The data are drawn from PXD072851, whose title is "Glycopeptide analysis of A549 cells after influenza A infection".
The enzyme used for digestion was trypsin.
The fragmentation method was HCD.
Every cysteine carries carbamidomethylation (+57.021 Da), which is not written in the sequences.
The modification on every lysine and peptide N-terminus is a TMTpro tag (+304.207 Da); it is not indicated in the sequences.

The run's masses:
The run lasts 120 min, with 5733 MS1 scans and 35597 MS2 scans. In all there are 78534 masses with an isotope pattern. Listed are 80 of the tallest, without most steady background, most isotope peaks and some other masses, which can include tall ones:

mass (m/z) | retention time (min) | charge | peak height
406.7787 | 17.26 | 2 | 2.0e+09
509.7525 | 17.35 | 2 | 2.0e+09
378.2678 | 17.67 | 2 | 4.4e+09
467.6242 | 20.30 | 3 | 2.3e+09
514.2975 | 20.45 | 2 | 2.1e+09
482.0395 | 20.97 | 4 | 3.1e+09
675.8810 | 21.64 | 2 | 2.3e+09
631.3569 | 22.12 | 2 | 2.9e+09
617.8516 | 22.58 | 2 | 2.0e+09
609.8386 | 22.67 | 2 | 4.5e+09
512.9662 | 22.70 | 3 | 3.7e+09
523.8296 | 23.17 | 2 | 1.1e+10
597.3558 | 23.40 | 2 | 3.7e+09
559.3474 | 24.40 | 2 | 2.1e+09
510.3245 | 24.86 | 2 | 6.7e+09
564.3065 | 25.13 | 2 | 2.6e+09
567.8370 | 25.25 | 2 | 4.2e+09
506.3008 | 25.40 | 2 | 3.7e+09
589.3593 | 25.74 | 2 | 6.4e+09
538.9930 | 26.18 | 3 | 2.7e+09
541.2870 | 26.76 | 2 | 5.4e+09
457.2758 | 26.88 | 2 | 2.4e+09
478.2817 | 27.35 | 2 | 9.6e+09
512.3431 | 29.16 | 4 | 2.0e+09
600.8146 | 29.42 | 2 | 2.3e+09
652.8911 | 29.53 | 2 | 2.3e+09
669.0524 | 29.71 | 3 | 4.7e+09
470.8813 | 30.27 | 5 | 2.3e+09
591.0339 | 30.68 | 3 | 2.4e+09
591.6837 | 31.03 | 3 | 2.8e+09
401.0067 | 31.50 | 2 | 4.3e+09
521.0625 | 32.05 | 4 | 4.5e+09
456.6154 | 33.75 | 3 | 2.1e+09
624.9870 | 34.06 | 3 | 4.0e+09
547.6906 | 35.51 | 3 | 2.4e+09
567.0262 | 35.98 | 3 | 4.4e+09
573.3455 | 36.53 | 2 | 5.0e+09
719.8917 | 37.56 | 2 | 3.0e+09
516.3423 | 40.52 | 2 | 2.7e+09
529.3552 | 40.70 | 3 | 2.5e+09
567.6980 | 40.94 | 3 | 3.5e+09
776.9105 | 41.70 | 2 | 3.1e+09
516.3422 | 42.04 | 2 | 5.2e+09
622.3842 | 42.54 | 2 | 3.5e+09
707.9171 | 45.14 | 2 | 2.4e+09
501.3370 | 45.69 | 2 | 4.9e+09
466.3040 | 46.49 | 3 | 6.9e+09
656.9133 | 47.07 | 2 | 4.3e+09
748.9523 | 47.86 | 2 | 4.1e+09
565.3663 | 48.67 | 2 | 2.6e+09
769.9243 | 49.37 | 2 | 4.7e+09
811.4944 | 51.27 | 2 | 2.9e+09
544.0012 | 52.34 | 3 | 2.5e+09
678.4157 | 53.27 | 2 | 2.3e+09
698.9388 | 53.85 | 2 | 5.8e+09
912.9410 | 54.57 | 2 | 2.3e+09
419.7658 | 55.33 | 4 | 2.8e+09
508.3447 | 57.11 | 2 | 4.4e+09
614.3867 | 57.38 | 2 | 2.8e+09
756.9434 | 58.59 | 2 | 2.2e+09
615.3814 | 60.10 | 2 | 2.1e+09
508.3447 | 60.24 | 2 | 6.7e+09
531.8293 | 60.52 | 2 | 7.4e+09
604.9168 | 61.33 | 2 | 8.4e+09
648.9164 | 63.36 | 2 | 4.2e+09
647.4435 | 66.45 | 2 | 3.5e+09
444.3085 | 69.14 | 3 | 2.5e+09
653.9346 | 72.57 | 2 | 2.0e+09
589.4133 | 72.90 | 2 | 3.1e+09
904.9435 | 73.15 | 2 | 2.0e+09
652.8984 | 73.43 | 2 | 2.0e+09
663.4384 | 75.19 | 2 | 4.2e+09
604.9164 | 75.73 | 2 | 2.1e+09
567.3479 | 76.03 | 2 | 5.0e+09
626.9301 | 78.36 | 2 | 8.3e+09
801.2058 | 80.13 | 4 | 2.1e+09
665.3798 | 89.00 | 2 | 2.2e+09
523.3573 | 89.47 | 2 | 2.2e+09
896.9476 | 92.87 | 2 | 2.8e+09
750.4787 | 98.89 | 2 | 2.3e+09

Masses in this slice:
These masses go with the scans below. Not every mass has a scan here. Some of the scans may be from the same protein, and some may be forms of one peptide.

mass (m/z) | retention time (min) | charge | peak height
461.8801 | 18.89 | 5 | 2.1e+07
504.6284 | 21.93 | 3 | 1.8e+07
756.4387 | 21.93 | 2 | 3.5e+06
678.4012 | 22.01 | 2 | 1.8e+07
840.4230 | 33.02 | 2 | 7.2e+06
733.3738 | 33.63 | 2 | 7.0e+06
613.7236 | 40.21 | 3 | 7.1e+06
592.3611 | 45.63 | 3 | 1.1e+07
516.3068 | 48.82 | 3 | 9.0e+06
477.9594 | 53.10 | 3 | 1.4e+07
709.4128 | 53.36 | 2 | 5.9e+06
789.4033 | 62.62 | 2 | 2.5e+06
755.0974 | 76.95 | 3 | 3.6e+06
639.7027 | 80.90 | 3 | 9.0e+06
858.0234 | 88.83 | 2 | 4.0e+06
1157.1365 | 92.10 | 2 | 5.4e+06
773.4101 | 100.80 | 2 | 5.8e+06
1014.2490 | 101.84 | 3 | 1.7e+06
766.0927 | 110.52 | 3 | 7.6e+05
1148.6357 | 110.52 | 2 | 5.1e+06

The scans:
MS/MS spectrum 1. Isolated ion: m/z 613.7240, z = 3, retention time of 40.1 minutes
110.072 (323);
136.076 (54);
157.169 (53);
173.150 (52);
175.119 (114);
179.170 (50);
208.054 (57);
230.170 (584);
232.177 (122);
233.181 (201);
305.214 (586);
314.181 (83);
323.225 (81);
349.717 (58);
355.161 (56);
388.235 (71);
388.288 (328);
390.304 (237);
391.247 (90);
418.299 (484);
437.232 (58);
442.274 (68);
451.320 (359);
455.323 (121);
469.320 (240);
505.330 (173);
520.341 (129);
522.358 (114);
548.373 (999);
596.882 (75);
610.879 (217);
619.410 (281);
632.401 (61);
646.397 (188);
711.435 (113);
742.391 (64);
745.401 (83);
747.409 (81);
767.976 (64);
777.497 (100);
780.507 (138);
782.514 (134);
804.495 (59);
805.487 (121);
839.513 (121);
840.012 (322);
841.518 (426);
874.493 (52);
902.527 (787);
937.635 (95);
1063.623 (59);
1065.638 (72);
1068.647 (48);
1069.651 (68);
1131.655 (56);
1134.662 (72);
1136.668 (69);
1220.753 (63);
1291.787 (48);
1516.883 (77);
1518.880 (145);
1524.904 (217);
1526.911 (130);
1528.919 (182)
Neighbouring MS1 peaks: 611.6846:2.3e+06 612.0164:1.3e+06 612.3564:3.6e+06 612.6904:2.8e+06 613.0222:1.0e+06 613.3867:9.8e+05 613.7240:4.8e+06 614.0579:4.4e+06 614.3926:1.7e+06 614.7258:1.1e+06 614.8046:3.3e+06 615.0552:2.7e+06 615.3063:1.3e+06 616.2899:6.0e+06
Matched peaks:
451.320: y1 +K
548.373: y2 +P
619.410: y3 +A
902.527: y6 +PGE
711.435: y8²⁺ +SK
418.299: b1 +I
505.330: b2 +S
937.635: b3 +K
469.320: b3²⁺
1220.753: b6 +PGE
610.879: b6²⁺
1291.787: b7 +A
646.397: b7²⁺
390.304: a1
355.161: int(PGEA)
520.341: int(SK)
305.214: cleaved tag
Peptide matches:
1. ISKPGEAPK (99%)

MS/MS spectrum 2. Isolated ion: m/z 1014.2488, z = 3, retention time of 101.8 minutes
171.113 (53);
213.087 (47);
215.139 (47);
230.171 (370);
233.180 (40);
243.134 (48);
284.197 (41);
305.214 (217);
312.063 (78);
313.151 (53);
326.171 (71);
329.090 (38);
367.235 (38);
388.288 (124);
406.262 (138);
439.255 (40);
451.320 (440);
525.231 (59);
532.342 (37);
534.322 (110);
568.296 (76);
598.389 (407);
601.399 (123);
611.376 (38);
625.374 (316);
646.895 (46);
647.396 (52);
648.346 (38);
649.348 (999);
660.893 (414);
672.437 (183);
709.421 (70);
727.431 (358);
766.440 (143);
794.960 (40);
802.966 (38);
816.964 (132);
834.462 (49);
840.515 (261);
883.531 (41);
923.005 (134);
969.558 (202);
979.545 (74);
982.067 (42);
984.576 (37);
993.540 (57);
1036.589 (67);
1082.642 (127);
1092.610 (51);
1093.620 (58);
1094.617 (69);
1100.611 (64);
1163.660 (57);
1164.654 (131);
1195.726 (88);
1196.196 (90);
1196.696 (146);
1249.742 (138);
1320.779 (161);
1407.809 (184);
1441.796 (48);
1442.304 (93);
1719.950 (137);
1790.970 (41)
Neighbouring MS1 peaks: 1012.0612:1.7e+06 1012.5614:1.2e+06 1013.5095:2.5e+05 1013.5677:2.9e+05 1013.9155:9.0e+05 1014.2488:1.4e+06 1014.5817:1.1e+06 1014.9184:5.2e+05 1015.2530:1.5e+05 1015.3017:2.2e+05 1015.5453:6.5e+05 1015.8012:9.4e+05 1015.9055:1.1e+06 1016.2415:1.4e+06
Matched peaks:
451.320: y1 +K
598.389: y2 +F
727.431: y3 +E
840.515: y4 +I
969.558: y5 +E
1082.642: y6 +L
1195.726: y7 +I
1407.809: y9 +PD
1719.950: y12 +PNT
1196.196: y16²⁺
406.262: b1 +T
534.322: b2 +Q
649.348: b3 +D
1249.742: b6 +PAK
625.374: b6²⁺
1320.779: b7 +A
660.893: b7²⁺
709.421: b8²⁺ +P
766.440: b9²⁺ +N
816.964: b10²⁺ +T
923.005: b12²⁺ +PD
979.545: b13²⁺ +I
1100.611: b15²⁺ +LE
213.087: int(DP)
215.139: int(LE-CO)
243.134: int(LE)
313.151: int(PNT)
326.171: int(PDI)
439.255: int(PDIL)
525.231: int(PNTPD)
568.296: int(PDILE)
601.399: int(PAK)
672.437: int(PAKA)
883.531: int(PAKAPN)
305.214: cleaved tag
1196.696: y16²⁺ iso1
Peptide matches:
1. TQDPAKAPNTPDILEIEFK with an M+1 precursor (99%)

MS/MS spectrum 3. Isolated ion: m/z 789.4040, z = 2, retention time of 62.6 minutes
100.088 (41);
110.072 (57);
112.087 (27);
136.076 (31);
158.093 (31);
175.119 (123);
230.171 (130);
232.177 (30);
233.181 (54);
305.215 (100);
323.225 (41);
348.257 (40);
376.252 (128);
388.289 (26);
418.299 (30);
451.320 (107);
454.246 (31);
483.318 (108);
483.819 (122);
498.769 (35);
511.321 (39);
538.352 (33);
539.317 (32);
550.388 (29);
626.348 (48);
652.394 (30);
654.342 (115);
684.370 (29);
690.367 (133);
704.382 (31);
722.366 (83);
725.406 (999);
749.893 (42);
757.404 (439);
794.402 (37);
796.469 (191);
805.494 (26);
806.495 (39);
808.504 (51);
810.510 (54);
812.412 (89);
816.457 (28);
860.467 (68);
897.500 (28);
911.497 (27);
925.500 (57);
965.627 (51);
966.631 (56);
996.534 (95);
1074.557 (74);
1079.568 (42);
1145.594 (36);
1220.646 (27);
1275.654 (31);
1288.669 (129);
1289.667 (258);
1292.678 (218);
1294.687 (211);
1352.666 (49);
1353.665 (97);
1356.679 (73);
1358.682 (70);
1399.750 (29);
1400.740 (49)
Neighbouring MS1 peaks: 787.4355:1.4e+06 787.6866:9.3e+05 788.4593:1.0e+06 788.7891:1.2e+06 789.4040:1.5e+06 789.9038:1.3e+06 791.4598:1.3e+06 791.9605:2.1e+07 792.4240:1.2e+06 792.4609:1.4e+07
Matched peaks:
175.119: y1 +R
376.252: b1 +A
539.317: b2 +Y
654.342: b3 +D
812.412: b5 +AS
925.500: b6 +L
996.534: b7 +A
158.093: y1-NH3
860.467: y8-CH4SO
794.402: b5-H2O
1079.568: b8-CH4SO
348.257: a1
511.321: a2
626.348: a3
897.500: a6
757.404: precursor-CH4SO²⁺
112.087: imm(R-NH3)
136.076: imm(Y)
305.215: cleaved tag
Peptide matches:
1. AYDASLAM(ox)LM(ox)R (99%)

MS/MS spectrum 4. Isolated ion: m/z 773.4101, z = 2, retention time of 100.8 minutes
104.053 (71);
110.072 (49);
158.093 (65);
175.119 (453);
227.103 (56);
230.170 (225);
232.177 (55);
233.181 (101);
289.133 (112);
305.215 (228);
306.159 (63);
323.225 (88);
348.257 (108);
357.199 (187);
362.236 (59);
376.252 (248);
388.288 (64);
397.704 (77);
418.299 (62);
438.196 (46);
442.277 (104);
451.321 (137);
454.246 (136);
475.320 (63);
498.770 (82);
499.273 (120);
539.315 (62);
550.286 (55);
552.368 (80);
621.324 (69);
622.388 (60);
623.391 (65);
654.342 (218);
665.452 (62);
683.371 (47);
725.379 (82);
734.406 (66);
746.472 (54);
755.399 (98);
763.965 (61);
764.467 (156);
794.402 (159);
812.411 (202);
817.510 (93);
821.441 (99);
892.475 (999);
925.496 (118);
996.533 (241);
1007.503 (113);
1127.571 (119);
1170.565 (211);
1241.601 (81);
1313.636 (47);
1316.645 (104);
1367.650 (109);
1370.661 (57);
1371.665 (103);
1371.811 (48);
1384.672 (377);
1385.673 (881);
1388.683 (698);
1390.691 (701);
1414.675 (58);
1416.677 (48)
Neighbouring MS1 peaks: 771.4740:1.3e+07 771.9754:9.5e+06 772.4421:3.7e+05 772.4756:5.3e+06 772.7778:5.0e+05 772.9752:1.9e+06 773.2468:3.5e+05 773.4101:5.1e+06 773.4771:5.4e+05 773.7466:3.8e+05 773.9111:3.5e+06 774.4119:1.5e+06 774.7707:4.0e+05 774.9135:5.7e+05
Against scan 3, this peptide measures about 31.99 Da lighter. Recurring here: scan 3's b1, b2, b3, b5, b6, b7 and y1.
Matched peaks:
175.119: y1 +R
306.159: y2 +M
550.286: y4 +ML
621.324: y5 +A
734.406: y6 +L
821.441: y7 +S
892.475: y8 +A
1007.503: y9 +D
1170.565: y10 +Y
376.252: b1 +A
539.315: b2 +Y
654.342: b3 +D
725.379: b4 +A
812.411: b5 +S
925.496: b6 +L
996.533: b7 +A
1127.571: b8 +M
158.093: y1-NH3
289.133: y2-NH3
794.402: b5-H2O
348.257: a1
104.053: imm(M)
305.215: cleaved tag
Peptide matches:
1. AYDASLAMLMR (99%)

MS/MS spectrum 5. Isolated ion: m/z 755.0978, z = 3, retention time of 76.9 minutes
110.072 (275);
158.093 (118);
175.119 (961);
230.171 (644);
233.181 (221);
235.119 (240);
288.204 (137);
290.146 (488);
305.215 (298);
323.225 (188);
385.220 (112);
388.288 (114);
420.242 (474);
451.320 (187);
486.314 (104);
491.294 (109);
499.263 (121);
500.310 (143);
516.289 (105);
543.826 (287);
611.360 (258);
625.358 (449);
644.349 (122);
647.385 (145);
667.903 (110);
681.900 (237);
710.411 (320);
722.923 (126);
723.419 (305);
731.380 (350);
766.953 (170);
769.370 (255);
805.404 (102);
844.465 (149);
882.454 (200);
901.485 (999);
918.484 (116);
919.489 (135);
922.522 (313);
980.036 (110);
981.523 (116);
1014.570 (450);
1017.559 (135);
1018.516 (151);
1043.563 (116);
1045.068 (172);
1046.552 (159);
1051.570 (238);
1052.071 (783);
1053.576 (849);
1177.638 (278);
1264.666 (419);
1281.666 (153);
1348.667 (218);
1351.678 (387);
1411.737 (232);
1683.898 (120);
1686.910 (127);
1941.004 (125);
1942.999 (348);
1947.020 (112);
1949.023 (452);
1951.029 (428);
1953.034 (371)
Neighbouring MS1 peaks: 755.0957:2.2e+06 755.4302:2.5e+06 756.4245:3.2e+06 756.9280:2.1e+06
Matched peaks:
175.119: y1 +R
288.204: y2 +L
516.289: y4 +NN
644.349: y5 +Q
731.380: y6 +S
844.465: y7 +L
901.485: y8 +G
1014.570: y9 +I
1177.638: y10 +Y
1264.666: y11 +S
1411.737: y12 +F
922.522: y13²⁺ +K
420.242: b1 +D
500.310: b3²⁺ +KF
543.826: b4²⁺ +S
625.358: b5²⁺ +Y
681.900: b6²⁺ +I
710.411: b7²⁺ +G
766.953: b8²⁺ +L
158.093: y1-NH3
385.220: y3-NH3
499.263: y4-NH3
980.036: b12-NH3²⁺
305.215: cleaved tag
Peptide matches:
1. DKFSYIGLSQNNLR (99%)

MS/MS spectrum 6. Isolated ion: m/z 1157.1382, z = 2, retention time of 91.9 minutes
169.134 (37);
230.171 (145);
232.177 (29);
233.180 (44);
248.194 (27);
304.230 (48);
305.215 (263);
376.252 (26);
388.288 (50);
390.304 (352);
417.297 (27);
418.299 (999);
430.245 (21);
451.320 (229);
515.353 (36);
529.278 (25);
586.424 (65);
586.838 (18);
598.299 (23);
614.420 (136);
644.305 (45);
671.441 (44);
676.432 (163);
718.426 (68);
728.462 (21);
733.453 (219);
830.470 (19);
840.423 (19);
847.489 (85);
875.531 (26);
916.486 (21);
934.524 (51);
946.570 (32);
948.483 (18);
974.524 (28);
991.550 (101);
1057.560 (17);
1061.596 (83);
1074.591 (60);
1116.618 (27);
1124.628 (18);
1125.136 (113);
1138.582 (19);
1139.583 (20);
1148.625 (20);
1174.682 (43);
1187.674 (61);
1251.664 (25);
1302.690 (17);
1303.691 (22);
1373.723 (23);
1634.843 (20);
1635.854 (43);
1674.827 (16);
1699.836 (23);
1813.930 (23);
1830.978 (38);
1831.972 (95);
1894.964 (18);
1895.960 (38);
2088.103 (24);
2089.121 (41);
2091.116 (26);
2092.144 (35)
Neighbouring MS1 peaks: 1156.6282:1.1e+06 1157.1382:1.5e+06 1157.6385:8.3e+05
Matched peaks:
451.320: y1 +K
676.432: y3 +PQ
733.453: y4 +G
847.489: y5 +N
934.524: y6 +S
991.550: y7 +G
1138.582: y8 +M(ox)
1251.664: y9 +L
1894.964: y16
418.299: b1 +L
515.353: b2 +P
614.420: b3 +V
671.441: b4 +G
728.462: b5 +G
875.531: b6 +F
946.570: b7 +A
1061.596: b8 +D
1174.682: b9 +L
830.470: y5-NH3
974.524: y7-NH3
1074.591: y8-CH4SO
1187.674: y9-CH4SO
1302.690: y10-CH4SO
1634.843: y14-CH4SO
1830.978: y16-CH4SO
390.304: a1
586.424: a3
1124.628: precursor-CH4SO²⁺
529.278: int(PVGGFA)
305.215: cleaved tag
1125.136: precursor-CH4SO²⁺ iso1
1139.583: y8 iso1
1303.691: y10-CH4SO iso1
1635.854: y14-CH4SO iso1
1831.972: y16-CH4SO iso1
1895.960: y16 iso1
Peptide matches:
1. LPVGGFADLM(ox)GSNGPQK with an M+1 precursor (99%)

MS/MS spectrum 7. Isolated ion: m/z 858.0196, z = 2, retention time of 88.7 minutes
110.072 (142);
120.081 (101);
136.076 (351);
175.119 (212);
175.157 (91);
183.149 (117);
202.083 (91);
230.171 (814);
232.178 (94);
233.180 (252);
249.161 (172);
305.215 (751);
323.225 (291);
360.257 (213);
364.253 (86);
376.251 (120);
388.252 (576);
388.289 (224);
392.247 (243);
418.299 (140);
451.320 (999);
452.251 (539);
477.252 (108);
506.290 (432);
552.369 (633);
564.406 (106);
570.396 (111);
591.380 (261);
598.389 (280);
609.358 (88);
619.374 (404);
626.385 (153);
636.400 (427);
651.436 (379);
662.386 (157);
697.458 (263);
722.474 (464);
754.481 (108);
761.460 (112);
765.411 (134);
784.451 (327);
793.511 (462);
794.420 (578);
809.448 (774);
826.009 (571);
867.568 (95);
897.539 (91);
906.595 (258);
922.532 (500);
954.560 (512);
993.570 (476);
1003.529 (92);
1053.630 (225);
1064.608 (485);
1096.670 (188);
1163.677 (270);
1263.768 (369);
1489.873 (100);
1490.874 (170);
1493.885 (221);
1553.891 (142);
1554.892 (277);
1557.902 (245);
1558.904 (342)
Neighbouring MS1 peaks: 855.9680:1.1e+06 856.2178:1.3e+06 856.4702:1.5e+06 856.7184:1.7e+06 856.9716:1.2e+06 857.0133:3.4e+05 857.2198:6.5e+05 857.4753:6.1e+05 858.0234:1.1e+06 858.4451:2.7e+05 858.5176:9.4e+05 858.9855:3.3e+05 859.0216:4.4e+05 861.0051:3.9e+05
Matched peaks:
451.320: y1 +K
552.369: y2 +T
651.436: y3 +V
722.474: y4 +A
793.511: y5 +A
906.595: y6 +L
1096.670: y7 +W(kyn)
392.247: b1 +S
506.290: b2 +N
619.374: b3 +I
809.448: b4 +W(kyn)
922.532: b5 +L
993.570: b6 +A
1064.608: b7 +A
1163.677: b8 +V
388.252: y5-H2O²⁺
364.253: a1
591.380: a3
305.215: cleaved tag
Peptide matches:
1. SNIW(kyn)LAAVTK (90%)

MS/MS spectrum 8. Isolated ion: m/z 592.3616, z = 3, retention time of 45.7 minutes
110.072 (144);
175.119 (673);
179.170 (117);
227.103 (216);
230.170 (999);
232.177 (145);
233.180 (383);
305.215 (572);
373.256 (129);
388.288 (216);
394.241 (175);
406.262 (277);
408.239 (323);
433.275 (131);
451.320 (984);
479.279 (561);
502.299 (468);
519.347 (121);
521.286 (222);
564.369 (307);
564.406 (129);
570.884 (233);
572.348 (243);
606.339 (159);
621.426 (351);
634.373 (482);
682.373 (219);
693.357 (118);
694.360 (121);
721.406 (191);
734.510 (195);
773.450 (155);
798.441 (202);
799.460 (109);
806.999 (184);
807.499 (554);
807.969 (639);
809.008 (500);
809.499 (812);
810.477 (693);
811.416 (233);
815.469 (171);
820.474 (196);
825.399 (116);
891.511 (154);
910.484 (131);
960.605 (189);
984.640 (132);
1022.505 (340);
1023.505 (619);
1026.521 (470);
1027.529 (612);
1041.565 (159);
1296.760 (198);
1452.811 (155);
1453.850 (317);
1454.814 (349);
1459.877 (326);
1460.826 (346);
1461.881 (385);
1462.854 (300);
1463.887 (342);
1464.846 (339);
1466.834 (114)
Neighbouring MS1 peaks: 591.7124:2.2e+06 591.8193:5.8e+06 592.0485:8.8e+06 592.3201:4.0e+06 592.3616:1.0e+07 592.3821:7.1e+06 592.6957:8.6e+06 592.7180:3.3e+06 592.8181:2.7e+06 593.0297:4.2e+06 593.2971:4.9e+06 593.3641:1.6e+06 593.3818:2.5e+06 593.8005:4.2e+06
Matched peaks:
451.320: y1 +K
564.406: y2 +L
621.426: y3 +G
734.510: y4 +L
960.605: y6 +PE
433.275: b1 +Q
815.469: b4 +RPE
408.239: b4²⁺
1041.565: b6 +PE
521.286: b6²⁺
606.339: b8²⁺ +LG
572.348: b2-NH3
798.441: b4-NH3
305.215: cleaved tag
Peptide matches:
1. QRPEPELGLK (99%)

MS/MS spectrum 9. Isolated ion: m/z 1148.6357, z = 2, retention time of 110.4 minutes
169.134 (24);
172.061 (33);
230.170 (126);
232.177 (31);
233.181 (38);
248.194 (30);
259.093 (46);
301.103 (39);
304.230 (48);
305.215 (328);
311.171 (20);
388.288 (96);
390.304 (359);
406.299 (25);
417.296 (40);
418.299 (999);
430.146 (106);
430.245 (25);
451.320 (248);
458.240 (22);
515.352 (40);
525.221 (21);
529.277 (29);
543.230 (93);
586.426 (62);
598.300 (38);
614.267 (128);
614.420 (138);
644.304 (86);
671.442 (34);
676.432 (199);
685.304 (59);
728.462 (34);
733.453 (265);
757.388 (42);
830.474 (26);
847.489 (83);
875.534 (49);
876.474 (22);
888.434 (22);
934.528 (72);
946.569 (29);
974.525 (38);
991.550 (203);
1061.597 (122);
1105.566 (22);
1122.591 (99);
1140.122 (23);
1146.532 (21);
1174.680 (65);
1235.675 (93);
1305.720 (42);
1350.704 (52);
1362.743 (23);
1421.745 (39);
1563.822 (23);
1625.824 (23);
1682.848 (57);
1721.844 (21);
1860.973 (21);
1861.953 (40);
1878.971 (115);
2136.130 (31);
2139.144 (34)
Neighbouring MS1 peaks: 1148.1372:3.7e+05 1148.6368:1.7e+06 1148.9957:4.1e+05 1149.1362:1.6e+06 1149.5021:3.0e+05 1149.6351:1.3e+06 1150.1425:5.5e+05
Matched peaks:
451.320: y1 +K
676.432: y3 +PQ
733.453: y4 +G
847.489: y5 +N
934.528: y6 +S
991.550: y7 +G
1122.591: y8 +M
1235.675: y9 +L
1350.704: y10 +D
1421.745: y11 +A
1625.824: y13 +GF
1682.848: y14 +G
1878.971: y16 +PV
418.299: b1 +L
515.352: b2 +P
614.420: b3 +V
671.442: b4 +G
728.462: b5 +G
875.534: b6 +F
946.569: b7 +A
1061.597: b8 +D
1174.680: b9 +L
1305.720: b10 +M
1362.743: b11 +G
1563.822: b13 +SN
830.474: y5-NH3
974.525: y7-NH3
1105.566: y8-NH3
1860.973: y16-H2O
1861.953: y16-NH3
390.304: a1
586.426: a3
1140.122: precursor-NH3²⁺
311.171: int(PVGG)
458.240: int(PVGGF)
529.277: int(PVGGFA)
305.215: cleaved tag
Peptide matches:
1. LPVGGFADLMGSNGPQK (99%)

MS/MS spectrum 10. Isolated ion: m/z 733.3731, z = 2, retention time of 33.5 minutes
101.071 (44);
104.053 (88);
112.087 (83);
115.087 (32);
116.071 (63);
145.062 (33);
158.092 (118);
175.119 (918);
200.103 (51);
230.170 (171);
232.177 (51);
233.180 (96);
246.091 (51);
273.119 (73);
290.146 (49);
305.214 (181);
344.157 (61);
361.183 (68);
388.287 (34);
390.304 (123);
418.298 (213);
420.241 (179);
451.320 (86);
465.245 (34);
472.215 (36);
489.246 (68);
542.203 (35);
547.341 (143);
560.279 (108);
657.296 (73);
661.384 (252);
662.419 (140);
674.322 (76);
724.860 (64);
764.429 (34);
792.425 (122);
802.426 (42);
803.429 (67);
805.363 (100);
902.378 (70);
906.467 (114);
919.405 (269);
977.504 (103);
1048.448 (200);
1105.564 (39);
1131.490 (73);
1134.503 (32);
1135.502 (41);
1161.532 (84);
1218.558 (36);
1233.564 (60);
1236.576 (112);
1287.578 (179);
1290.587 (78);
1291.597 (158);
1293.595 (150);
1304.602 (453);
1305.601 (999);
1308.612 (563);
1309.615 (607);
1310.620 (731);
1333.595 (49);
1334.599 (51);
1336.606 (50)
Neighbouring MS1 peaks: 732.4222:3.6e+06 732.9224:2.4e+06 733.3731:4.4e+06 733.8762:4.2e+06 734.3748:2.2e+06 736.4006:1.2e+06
Matched peaks:
175.119: y1 +R
290.146: y2 +D
361.183: y3 +A
489.246: y4 +Q
560.279: y5 +A
674.322: y6 +N
805.363: y7 +M
919.405: y8 +N
1048.448: y9 +E
418.298: b1 +L
547.341: b2 +E
661.384: b3 +N
792.425: b4 +M
906.467: b5 +N
977.504: b6 +A
1105.564: b7 +Q
158.092: y1-NH3
273.119: y2-NH3
344.157: y3-NH3
472.215: y4-NH3
657.296: y6-NH3
902.378: y8-NH3
390.304: a1
764.429: a4
724.860: precursor-NH3²⁺
101.071: imm(Q)
104.053: imm(M)
112.087: imm(R-NH3)
305.214: cleaved tag
Peptide matches:
1. LENMNAQADR (99%)

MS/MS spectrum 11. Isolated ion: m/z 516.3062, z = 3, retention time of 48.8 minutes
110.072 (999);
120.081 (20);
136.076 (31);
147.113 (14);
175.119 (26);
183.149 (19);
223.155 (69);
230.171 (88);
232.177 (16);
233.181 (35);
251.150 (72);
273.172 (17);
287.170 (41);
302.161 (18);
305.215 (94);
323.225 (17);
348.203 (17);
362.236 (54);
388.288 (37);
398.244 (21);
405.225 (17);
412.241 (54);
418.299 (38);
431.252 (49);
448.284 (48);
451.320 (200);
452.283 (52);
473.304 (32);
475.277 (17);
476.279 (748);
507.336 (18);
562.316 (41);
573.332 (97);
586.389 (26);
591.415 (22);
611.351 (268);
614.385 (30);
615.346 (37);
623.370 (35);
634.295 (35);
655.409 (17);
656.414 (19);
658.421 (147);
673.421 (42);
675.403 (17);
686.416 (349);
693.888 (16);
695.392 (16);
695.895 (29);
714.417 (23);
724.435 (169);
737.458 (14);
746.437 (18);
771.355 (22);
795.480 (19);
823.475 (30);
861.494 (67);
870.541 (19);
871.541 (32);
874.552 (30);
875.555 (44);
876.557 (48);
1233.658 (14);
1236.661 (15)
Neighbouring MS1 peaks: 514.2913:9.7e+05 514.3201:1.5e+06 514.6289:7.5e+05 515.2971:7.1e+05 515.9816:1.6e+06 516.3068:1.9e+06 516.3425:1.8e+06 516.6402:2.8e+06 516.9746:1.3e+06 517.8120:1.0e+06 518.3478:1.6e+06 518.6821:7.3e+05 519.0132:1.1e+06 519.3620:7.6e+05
Matched peaks:
451.320: y1 +K
611.351: y2 +C
724.435: y3 +L
861.494: y4 +H
431.252: y4²⁺
362.236: b1 +G
476.279: b2 +N
573.332: b3 +P
686.416: b4 +L
823.475: b5 +H
412.241: b5²⁺
448.284: a2
658.421: a4
795.480: a5
223.155: int(LH-CO)
251.150: int(LH)
348.203: int(PLH)
110.072: imm(H)
305.215: cleaved tag
Peptide matches:
1. GNPLHLCK (99%)

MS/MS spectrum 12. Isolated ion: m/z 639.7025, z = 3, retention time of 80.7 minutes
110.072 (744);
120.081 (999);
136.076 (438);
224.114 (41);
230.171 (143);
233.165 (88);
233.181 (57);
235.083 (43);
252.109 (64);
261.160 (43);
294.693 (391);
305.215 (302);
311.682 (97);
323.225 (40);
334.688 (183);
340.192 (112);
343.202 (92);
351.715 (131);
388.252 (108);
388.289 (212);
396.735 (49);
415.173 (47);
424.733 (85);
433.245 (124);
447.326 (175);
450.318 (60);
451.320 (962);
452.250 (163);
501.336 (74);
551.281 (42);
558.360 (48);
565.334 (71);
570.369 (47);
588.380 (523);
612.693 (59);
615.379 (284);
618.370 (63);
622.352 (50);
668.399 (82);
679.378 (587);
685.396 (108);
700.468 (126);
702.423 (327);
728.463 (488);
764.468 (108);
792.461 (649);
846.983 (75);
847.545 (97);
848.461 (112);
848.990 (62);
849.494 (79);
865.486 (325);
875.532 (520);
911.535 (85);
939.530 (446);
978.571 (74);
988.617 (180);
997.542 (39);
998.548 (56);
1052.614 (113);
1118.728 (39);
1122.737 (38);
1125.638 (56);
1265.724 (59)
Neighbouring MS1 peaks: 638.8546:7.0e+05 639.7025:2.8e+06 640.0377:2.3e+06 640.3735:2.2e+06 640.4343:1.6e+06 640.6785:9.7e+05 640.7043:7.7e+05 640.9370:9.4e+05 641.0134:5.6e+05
Matched peaks:
451.320: y1 +K
588.380: y2 +H
294.693: y2²⁺
702.423: y3 +N
351.715: y3²⁺
865.486: y4 +Y
433.245: y4²⁺
978.571: y5 +I
1125.638: y6 +F
452.250: b1 +M(ox)
565.334: b2 +I
622.352: b3 +G
679.378: b4 +G
792.461: b5 +L
939.530: b6 +F
1052.614: b7 +I
570.369: y2-H2O
685.396: y3-NH3
343.202: y3-NH3²⁺
848.461: y4-NH3
424.733: y4-NH3²⁺
501.336: b2-CH4SO
558.360: b3-CH4SO
615.379: b4-CH4SO
728.463: b5-CH4SO
875.532: b6-CH4SO
988.617: b7-CH4SO
1265.724: b9-CH4SO
764.468: a5
911.535: a6
618.370: precursor-CH4SO³⁺
224.114: int(NH-CO)
233.165: int(LF-CO)
252.109: int(NH)
261.160: int(LF)
415.173: int(YNH)
110.072: imm(H)
120.081: imm(F)
136.076: imm(Y)
305.215: cleaved tag
Peptide matches:
1. M(ox)IGGLFIYNHK (99%)

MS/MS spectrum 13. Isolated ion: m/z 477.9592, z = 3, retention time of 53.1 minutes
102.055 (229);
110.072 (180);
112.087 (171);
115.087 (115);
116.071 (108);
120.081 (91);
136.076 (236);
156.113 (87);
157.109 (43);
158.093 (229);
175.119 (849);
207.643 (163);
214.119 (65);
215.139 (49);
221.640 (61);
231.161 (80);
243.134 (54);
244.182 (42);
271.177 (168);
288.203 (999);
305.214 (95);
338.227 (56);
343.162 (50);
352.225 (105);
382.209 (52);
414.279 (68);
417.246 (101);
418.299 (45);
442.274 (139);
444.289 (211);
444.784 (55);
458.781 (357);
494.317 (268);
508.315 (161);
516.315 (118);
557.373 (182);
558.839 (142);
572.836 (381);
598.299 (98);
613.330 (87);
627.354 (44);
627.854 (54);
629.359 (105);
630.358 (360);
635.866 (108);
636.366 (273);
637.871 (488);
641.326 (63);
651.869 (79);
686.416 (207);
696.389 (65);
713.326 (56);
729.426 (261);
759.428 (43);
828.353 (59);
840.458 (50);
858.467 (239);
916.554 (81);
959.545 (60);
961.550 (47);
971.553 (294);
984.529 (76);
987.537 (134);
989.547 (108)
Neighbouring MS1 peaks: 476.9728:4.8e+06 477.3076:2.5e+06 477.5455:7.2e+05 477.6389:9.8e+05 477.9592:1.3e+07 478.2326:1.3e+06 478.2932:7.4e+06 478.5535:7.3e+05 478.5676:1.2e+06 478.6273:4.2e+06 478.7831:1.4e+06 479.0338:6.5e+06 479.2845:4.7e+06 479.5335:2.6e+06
Matched peaks:
175.119: y1 +R
288.203: y2 +L
417.246: y3 +E
516.315: y4 +V
630.358: y5 +N
729.426: y6 +V
858.467: y7 +E
971.553: y8 +I
231.161: b1²⁺ +R
352.225: b3²⁺ +IE
916.554: b5 +VN
458.781: b5²⁺
508.315: b6²⁺ +V
572.836: b7²⁺ +E
157.109: y1-H2O
158.093: y1-NH3
271.177: y2-NH3
613.330: y5-NH3
840.458: y7-H2O
557.373: b2-NH3
686.416: b3-NH3
214.119: int(VN)
215.139: int(IE-CO)
243.134: int(IE)
343.162: int(EVN)
102.055: imm(E)
112.087: imm(R-NH3)
305.214: cleaved tag
Peptide matches:
1. RIEVNVELR (99%)

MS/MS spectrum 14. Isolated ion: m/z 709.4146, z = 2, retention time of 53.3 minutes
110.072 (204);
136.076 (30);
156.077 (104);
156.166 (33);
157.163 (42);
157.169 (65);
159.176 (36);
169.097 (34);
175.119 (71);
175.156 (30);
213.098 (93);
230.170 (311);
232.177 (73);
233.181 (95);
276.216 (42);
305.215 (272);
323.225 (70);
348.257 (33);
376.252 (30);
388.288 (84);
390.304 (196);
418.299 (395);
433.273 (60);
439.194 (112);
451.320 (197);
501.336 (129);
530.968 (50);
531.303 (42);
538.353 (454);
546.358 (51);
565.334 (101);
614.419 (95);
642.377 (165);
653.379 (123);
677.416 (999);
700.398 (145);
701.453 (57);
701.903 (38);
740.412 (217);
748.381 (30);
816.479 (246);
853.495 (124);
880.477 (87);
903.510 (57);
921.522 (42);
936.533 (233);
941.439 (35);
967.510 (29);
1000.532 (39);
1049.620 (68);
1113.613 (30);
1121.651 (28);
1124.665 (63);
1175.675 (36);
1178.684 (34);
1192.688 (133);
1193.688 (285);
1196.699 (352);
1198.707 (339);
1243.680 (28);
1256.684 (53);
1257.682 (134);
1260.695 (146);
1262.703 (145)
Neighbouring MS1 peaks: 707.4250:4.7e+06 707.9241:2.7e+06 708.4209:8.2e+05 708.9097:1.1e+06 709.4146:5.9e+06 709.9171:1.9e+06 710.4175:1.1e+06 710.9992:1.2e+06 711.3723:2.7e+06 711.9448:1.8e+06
Matched peaks:
451.320: y1 +K
538.353: y2 +S
653.379: y3 +D
740.412: y4 +S
853.495: y5 +L
1000.532: y6 +M(ox)
418.299: b1 +L
565.334: b2 +M(ox)
880.477: b5 +LSD
967.510: b6 +S
936.533: y6-CH4SO
501.336: b2-CH4SO
614.419: b3-CH4SO
701.453: b4-CH4SO
816.479: b5-CH4SO
903.510: b6-CH4SO
390.304: a1
677.416: precursor-CH4SO²⁺
305.215: cleaved tag
Peptide matches:
1. LM(ox)LSDSK (99%)

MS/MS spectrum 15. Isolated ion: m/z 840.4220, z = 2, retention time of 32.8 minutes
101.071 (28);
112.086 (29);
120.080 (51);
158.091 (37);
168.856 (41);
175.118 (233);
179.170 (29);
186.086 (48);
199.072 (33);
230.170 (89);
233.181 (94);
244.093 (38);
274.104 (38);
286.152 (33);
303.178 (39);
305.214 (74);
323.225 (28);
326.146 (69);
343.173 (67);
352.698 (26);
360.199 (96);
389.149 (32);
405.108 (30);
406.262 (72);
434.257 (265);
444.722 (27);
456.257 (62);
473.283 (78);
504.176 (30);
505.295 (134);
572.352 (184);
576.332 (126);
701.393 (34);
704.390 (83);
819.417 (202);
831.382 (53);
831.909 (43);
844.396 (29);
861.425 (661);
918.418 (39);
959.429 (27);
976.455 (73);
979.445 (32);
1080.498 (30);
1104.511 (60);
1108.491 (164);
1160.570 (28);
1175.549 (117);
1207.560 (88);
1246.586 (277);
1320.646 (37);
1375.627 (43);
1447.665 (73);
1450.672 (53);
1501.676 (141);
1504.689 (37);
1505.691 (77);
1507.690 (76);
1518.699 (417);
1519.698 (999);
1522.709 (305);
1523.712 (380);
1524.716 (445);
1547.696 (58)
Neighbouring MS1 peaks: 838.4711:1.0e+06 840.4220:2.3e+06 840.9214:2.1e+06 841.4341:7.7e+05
Matched peaks:
175.118: y1 +R
303.178: y2 +Q
360.199: y3 +G
473.283: y4 +L
572.352: y5 +V
701.393: y6 +E
861.425: y7 +C
976.455: y8 +D
1104.511: y9 +Q
1175.549: y10 +A
1246.586: y11 +A
434.257: b1 +E
505.295: b2 +A
576.332: b3 +A
704.390: b4 +Q
819.417: b5 +D
979.445: b6 +C
1108.491: b7 +E
1207.560: b8 +V
1320.646: b9 +L
158.091: y1-NH3
286.152: y2-NH3
343.173: y3-NH3
456.257: y4-NH3
844.396: y7-NH3
959.429: y8-NH3
406.262: a1
1080.498: a7
831.909: precursor-NH3²⁺
186.086: int(GQ)
244.093: int(QD)
389.149: int(CEV)
405.108: int(DCE)
504.176: int(DCEV)
101.071: imm(Q)
112.086: imm(R-NH3)
305.214: cleaved tag
Peptide matches:
1. EAAQDCEVLGQR (99%)

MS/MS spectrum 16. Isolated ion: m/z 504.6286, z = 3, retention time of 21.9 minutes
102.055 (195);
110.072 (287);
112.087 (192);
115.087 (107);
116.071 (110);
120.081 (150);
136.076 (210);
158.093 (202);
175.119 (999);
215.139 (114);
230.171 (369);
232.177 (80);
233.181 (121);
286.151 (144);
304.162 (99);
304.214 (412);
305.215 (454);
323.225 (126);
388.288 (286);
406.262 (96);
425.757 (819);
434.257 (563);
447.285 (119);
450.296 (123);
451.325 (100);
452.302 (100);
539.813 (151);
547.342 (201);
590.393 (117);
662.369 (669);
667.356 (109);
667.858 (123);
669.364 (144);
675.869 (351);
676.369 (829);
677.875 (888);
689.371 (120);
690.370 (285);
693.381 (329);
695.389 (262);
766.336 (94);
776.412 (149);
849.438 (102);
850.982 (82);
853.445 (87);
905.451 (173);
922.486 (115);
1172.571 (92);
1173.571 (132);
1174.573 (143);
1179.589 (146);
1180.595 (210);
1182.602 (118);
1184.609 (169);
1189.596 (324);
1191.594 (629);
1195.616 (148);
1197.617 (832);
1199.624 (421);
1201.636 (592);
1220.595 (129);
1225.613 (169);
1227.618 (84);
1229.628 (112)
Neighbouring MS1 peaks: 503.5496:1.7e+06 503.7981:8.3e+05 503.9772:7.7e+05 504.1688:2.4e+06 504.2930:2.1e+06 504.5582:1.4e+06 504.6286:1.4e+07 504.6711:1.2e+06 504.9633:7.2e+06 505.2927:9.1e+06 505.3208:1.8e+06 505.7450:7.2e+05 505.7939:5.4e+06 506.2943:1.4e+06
Matched peaks:
175.119: y1 +R
304.214: y2²⁺ +K
425.757: y4²⁺ +NE
539.813: y6²⁺ +ID
434.257: b1 +E
547.342: b2 +I
662.369: b3 +D
776.412: b4 +N
905.451: b5 +E
158.093: y1-NH3
590.393: y2-NH3
406.262: a1
102.055: imm(E)
112.087: imm(R-NH3)
305.215: cleaved tag
Peptide matches:
1. EIDNEKR (99%)

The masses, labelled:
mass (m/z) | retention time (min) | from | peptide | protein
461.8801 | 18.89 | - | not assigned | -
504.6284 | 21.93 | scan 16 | EIDNEKR | ITCH
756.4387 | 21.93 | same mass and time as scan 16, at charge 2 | EIDNEKR | ITCH
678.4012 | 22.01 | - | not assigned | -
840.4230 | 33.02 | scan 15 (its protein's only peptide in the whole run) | EAAQDCEVLGQR | TBXAS1 (rests on one peptide)
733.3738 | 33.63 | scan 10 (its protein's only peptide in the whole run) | LENMNAQADR | TSPYL5 (rests on one peptide)
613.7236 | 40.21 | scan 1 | ISKPGEAPK | UBR2
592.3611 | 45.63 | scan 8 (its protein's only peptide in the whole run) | QRPEPELGLK | SLC38A10 (rests on one peptide)
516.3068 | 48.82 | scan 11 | GNPLHLCK | UBR2
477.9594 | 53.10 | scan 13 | RIEVNVELR | KPNA2
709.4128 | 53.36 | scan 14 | LM(ox)LSDSK | UBR2
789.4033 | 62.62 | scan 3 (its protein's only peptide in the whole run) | AYDASLAM(ox)LM(ox)R | EIF2B3 (rests on one peptide)
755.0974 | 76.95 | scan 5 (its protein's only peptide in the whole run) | DKFSYIGLSQNNLR | RANBP9 (rests on one peptide)
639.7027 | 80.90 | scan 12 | M(ox)IGGLFIYNHK | AP2M1
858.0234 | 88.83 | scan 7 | SNIW(kyn)LAAVTK | AP2M1
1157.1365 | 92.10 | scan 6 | LPVGGFADLM(ox)GSNGPQK with an M+1 precursor | ITCH
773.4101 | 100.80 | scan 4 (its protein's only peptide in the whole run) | AYDASLAMLMR | EIF2B3 (rests on one peptide)
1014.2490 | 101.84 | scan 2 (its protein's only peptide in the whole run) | TQDPAKAPNTPDILEIEFK with an M+1 precursor | ASS1 (rests on one peptide)
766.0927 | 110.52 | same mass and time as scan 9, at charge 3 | LPVGGFADLMGSNGPQK | ITCH
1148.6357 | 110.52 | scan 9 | LPVGGFADLMGSNGPQK | ITCH

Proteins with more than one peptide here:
- Scans 1, 11 and 14: 3 peptides of E3 ubiquitin-protein ligase UBR2 (UBR2, Q8IWV8). These scans cover residues 355-361, 956-964 and 1711-1718 of its 1755 residues.
- Scans 6, 9 and 16: 2 peptides of E3 ubiquitin-protein ligase Itchy homolog (ITCH, Q96J02). These scans cover residues 818-824 and 837-853 of its 903 residues.
- Scans 7 and 12: 2 peptides of AP-2 complex subunit mu (AP2M1, Q96CW1). These scans cover residues 1-11 and 61-70 of its 435 residues.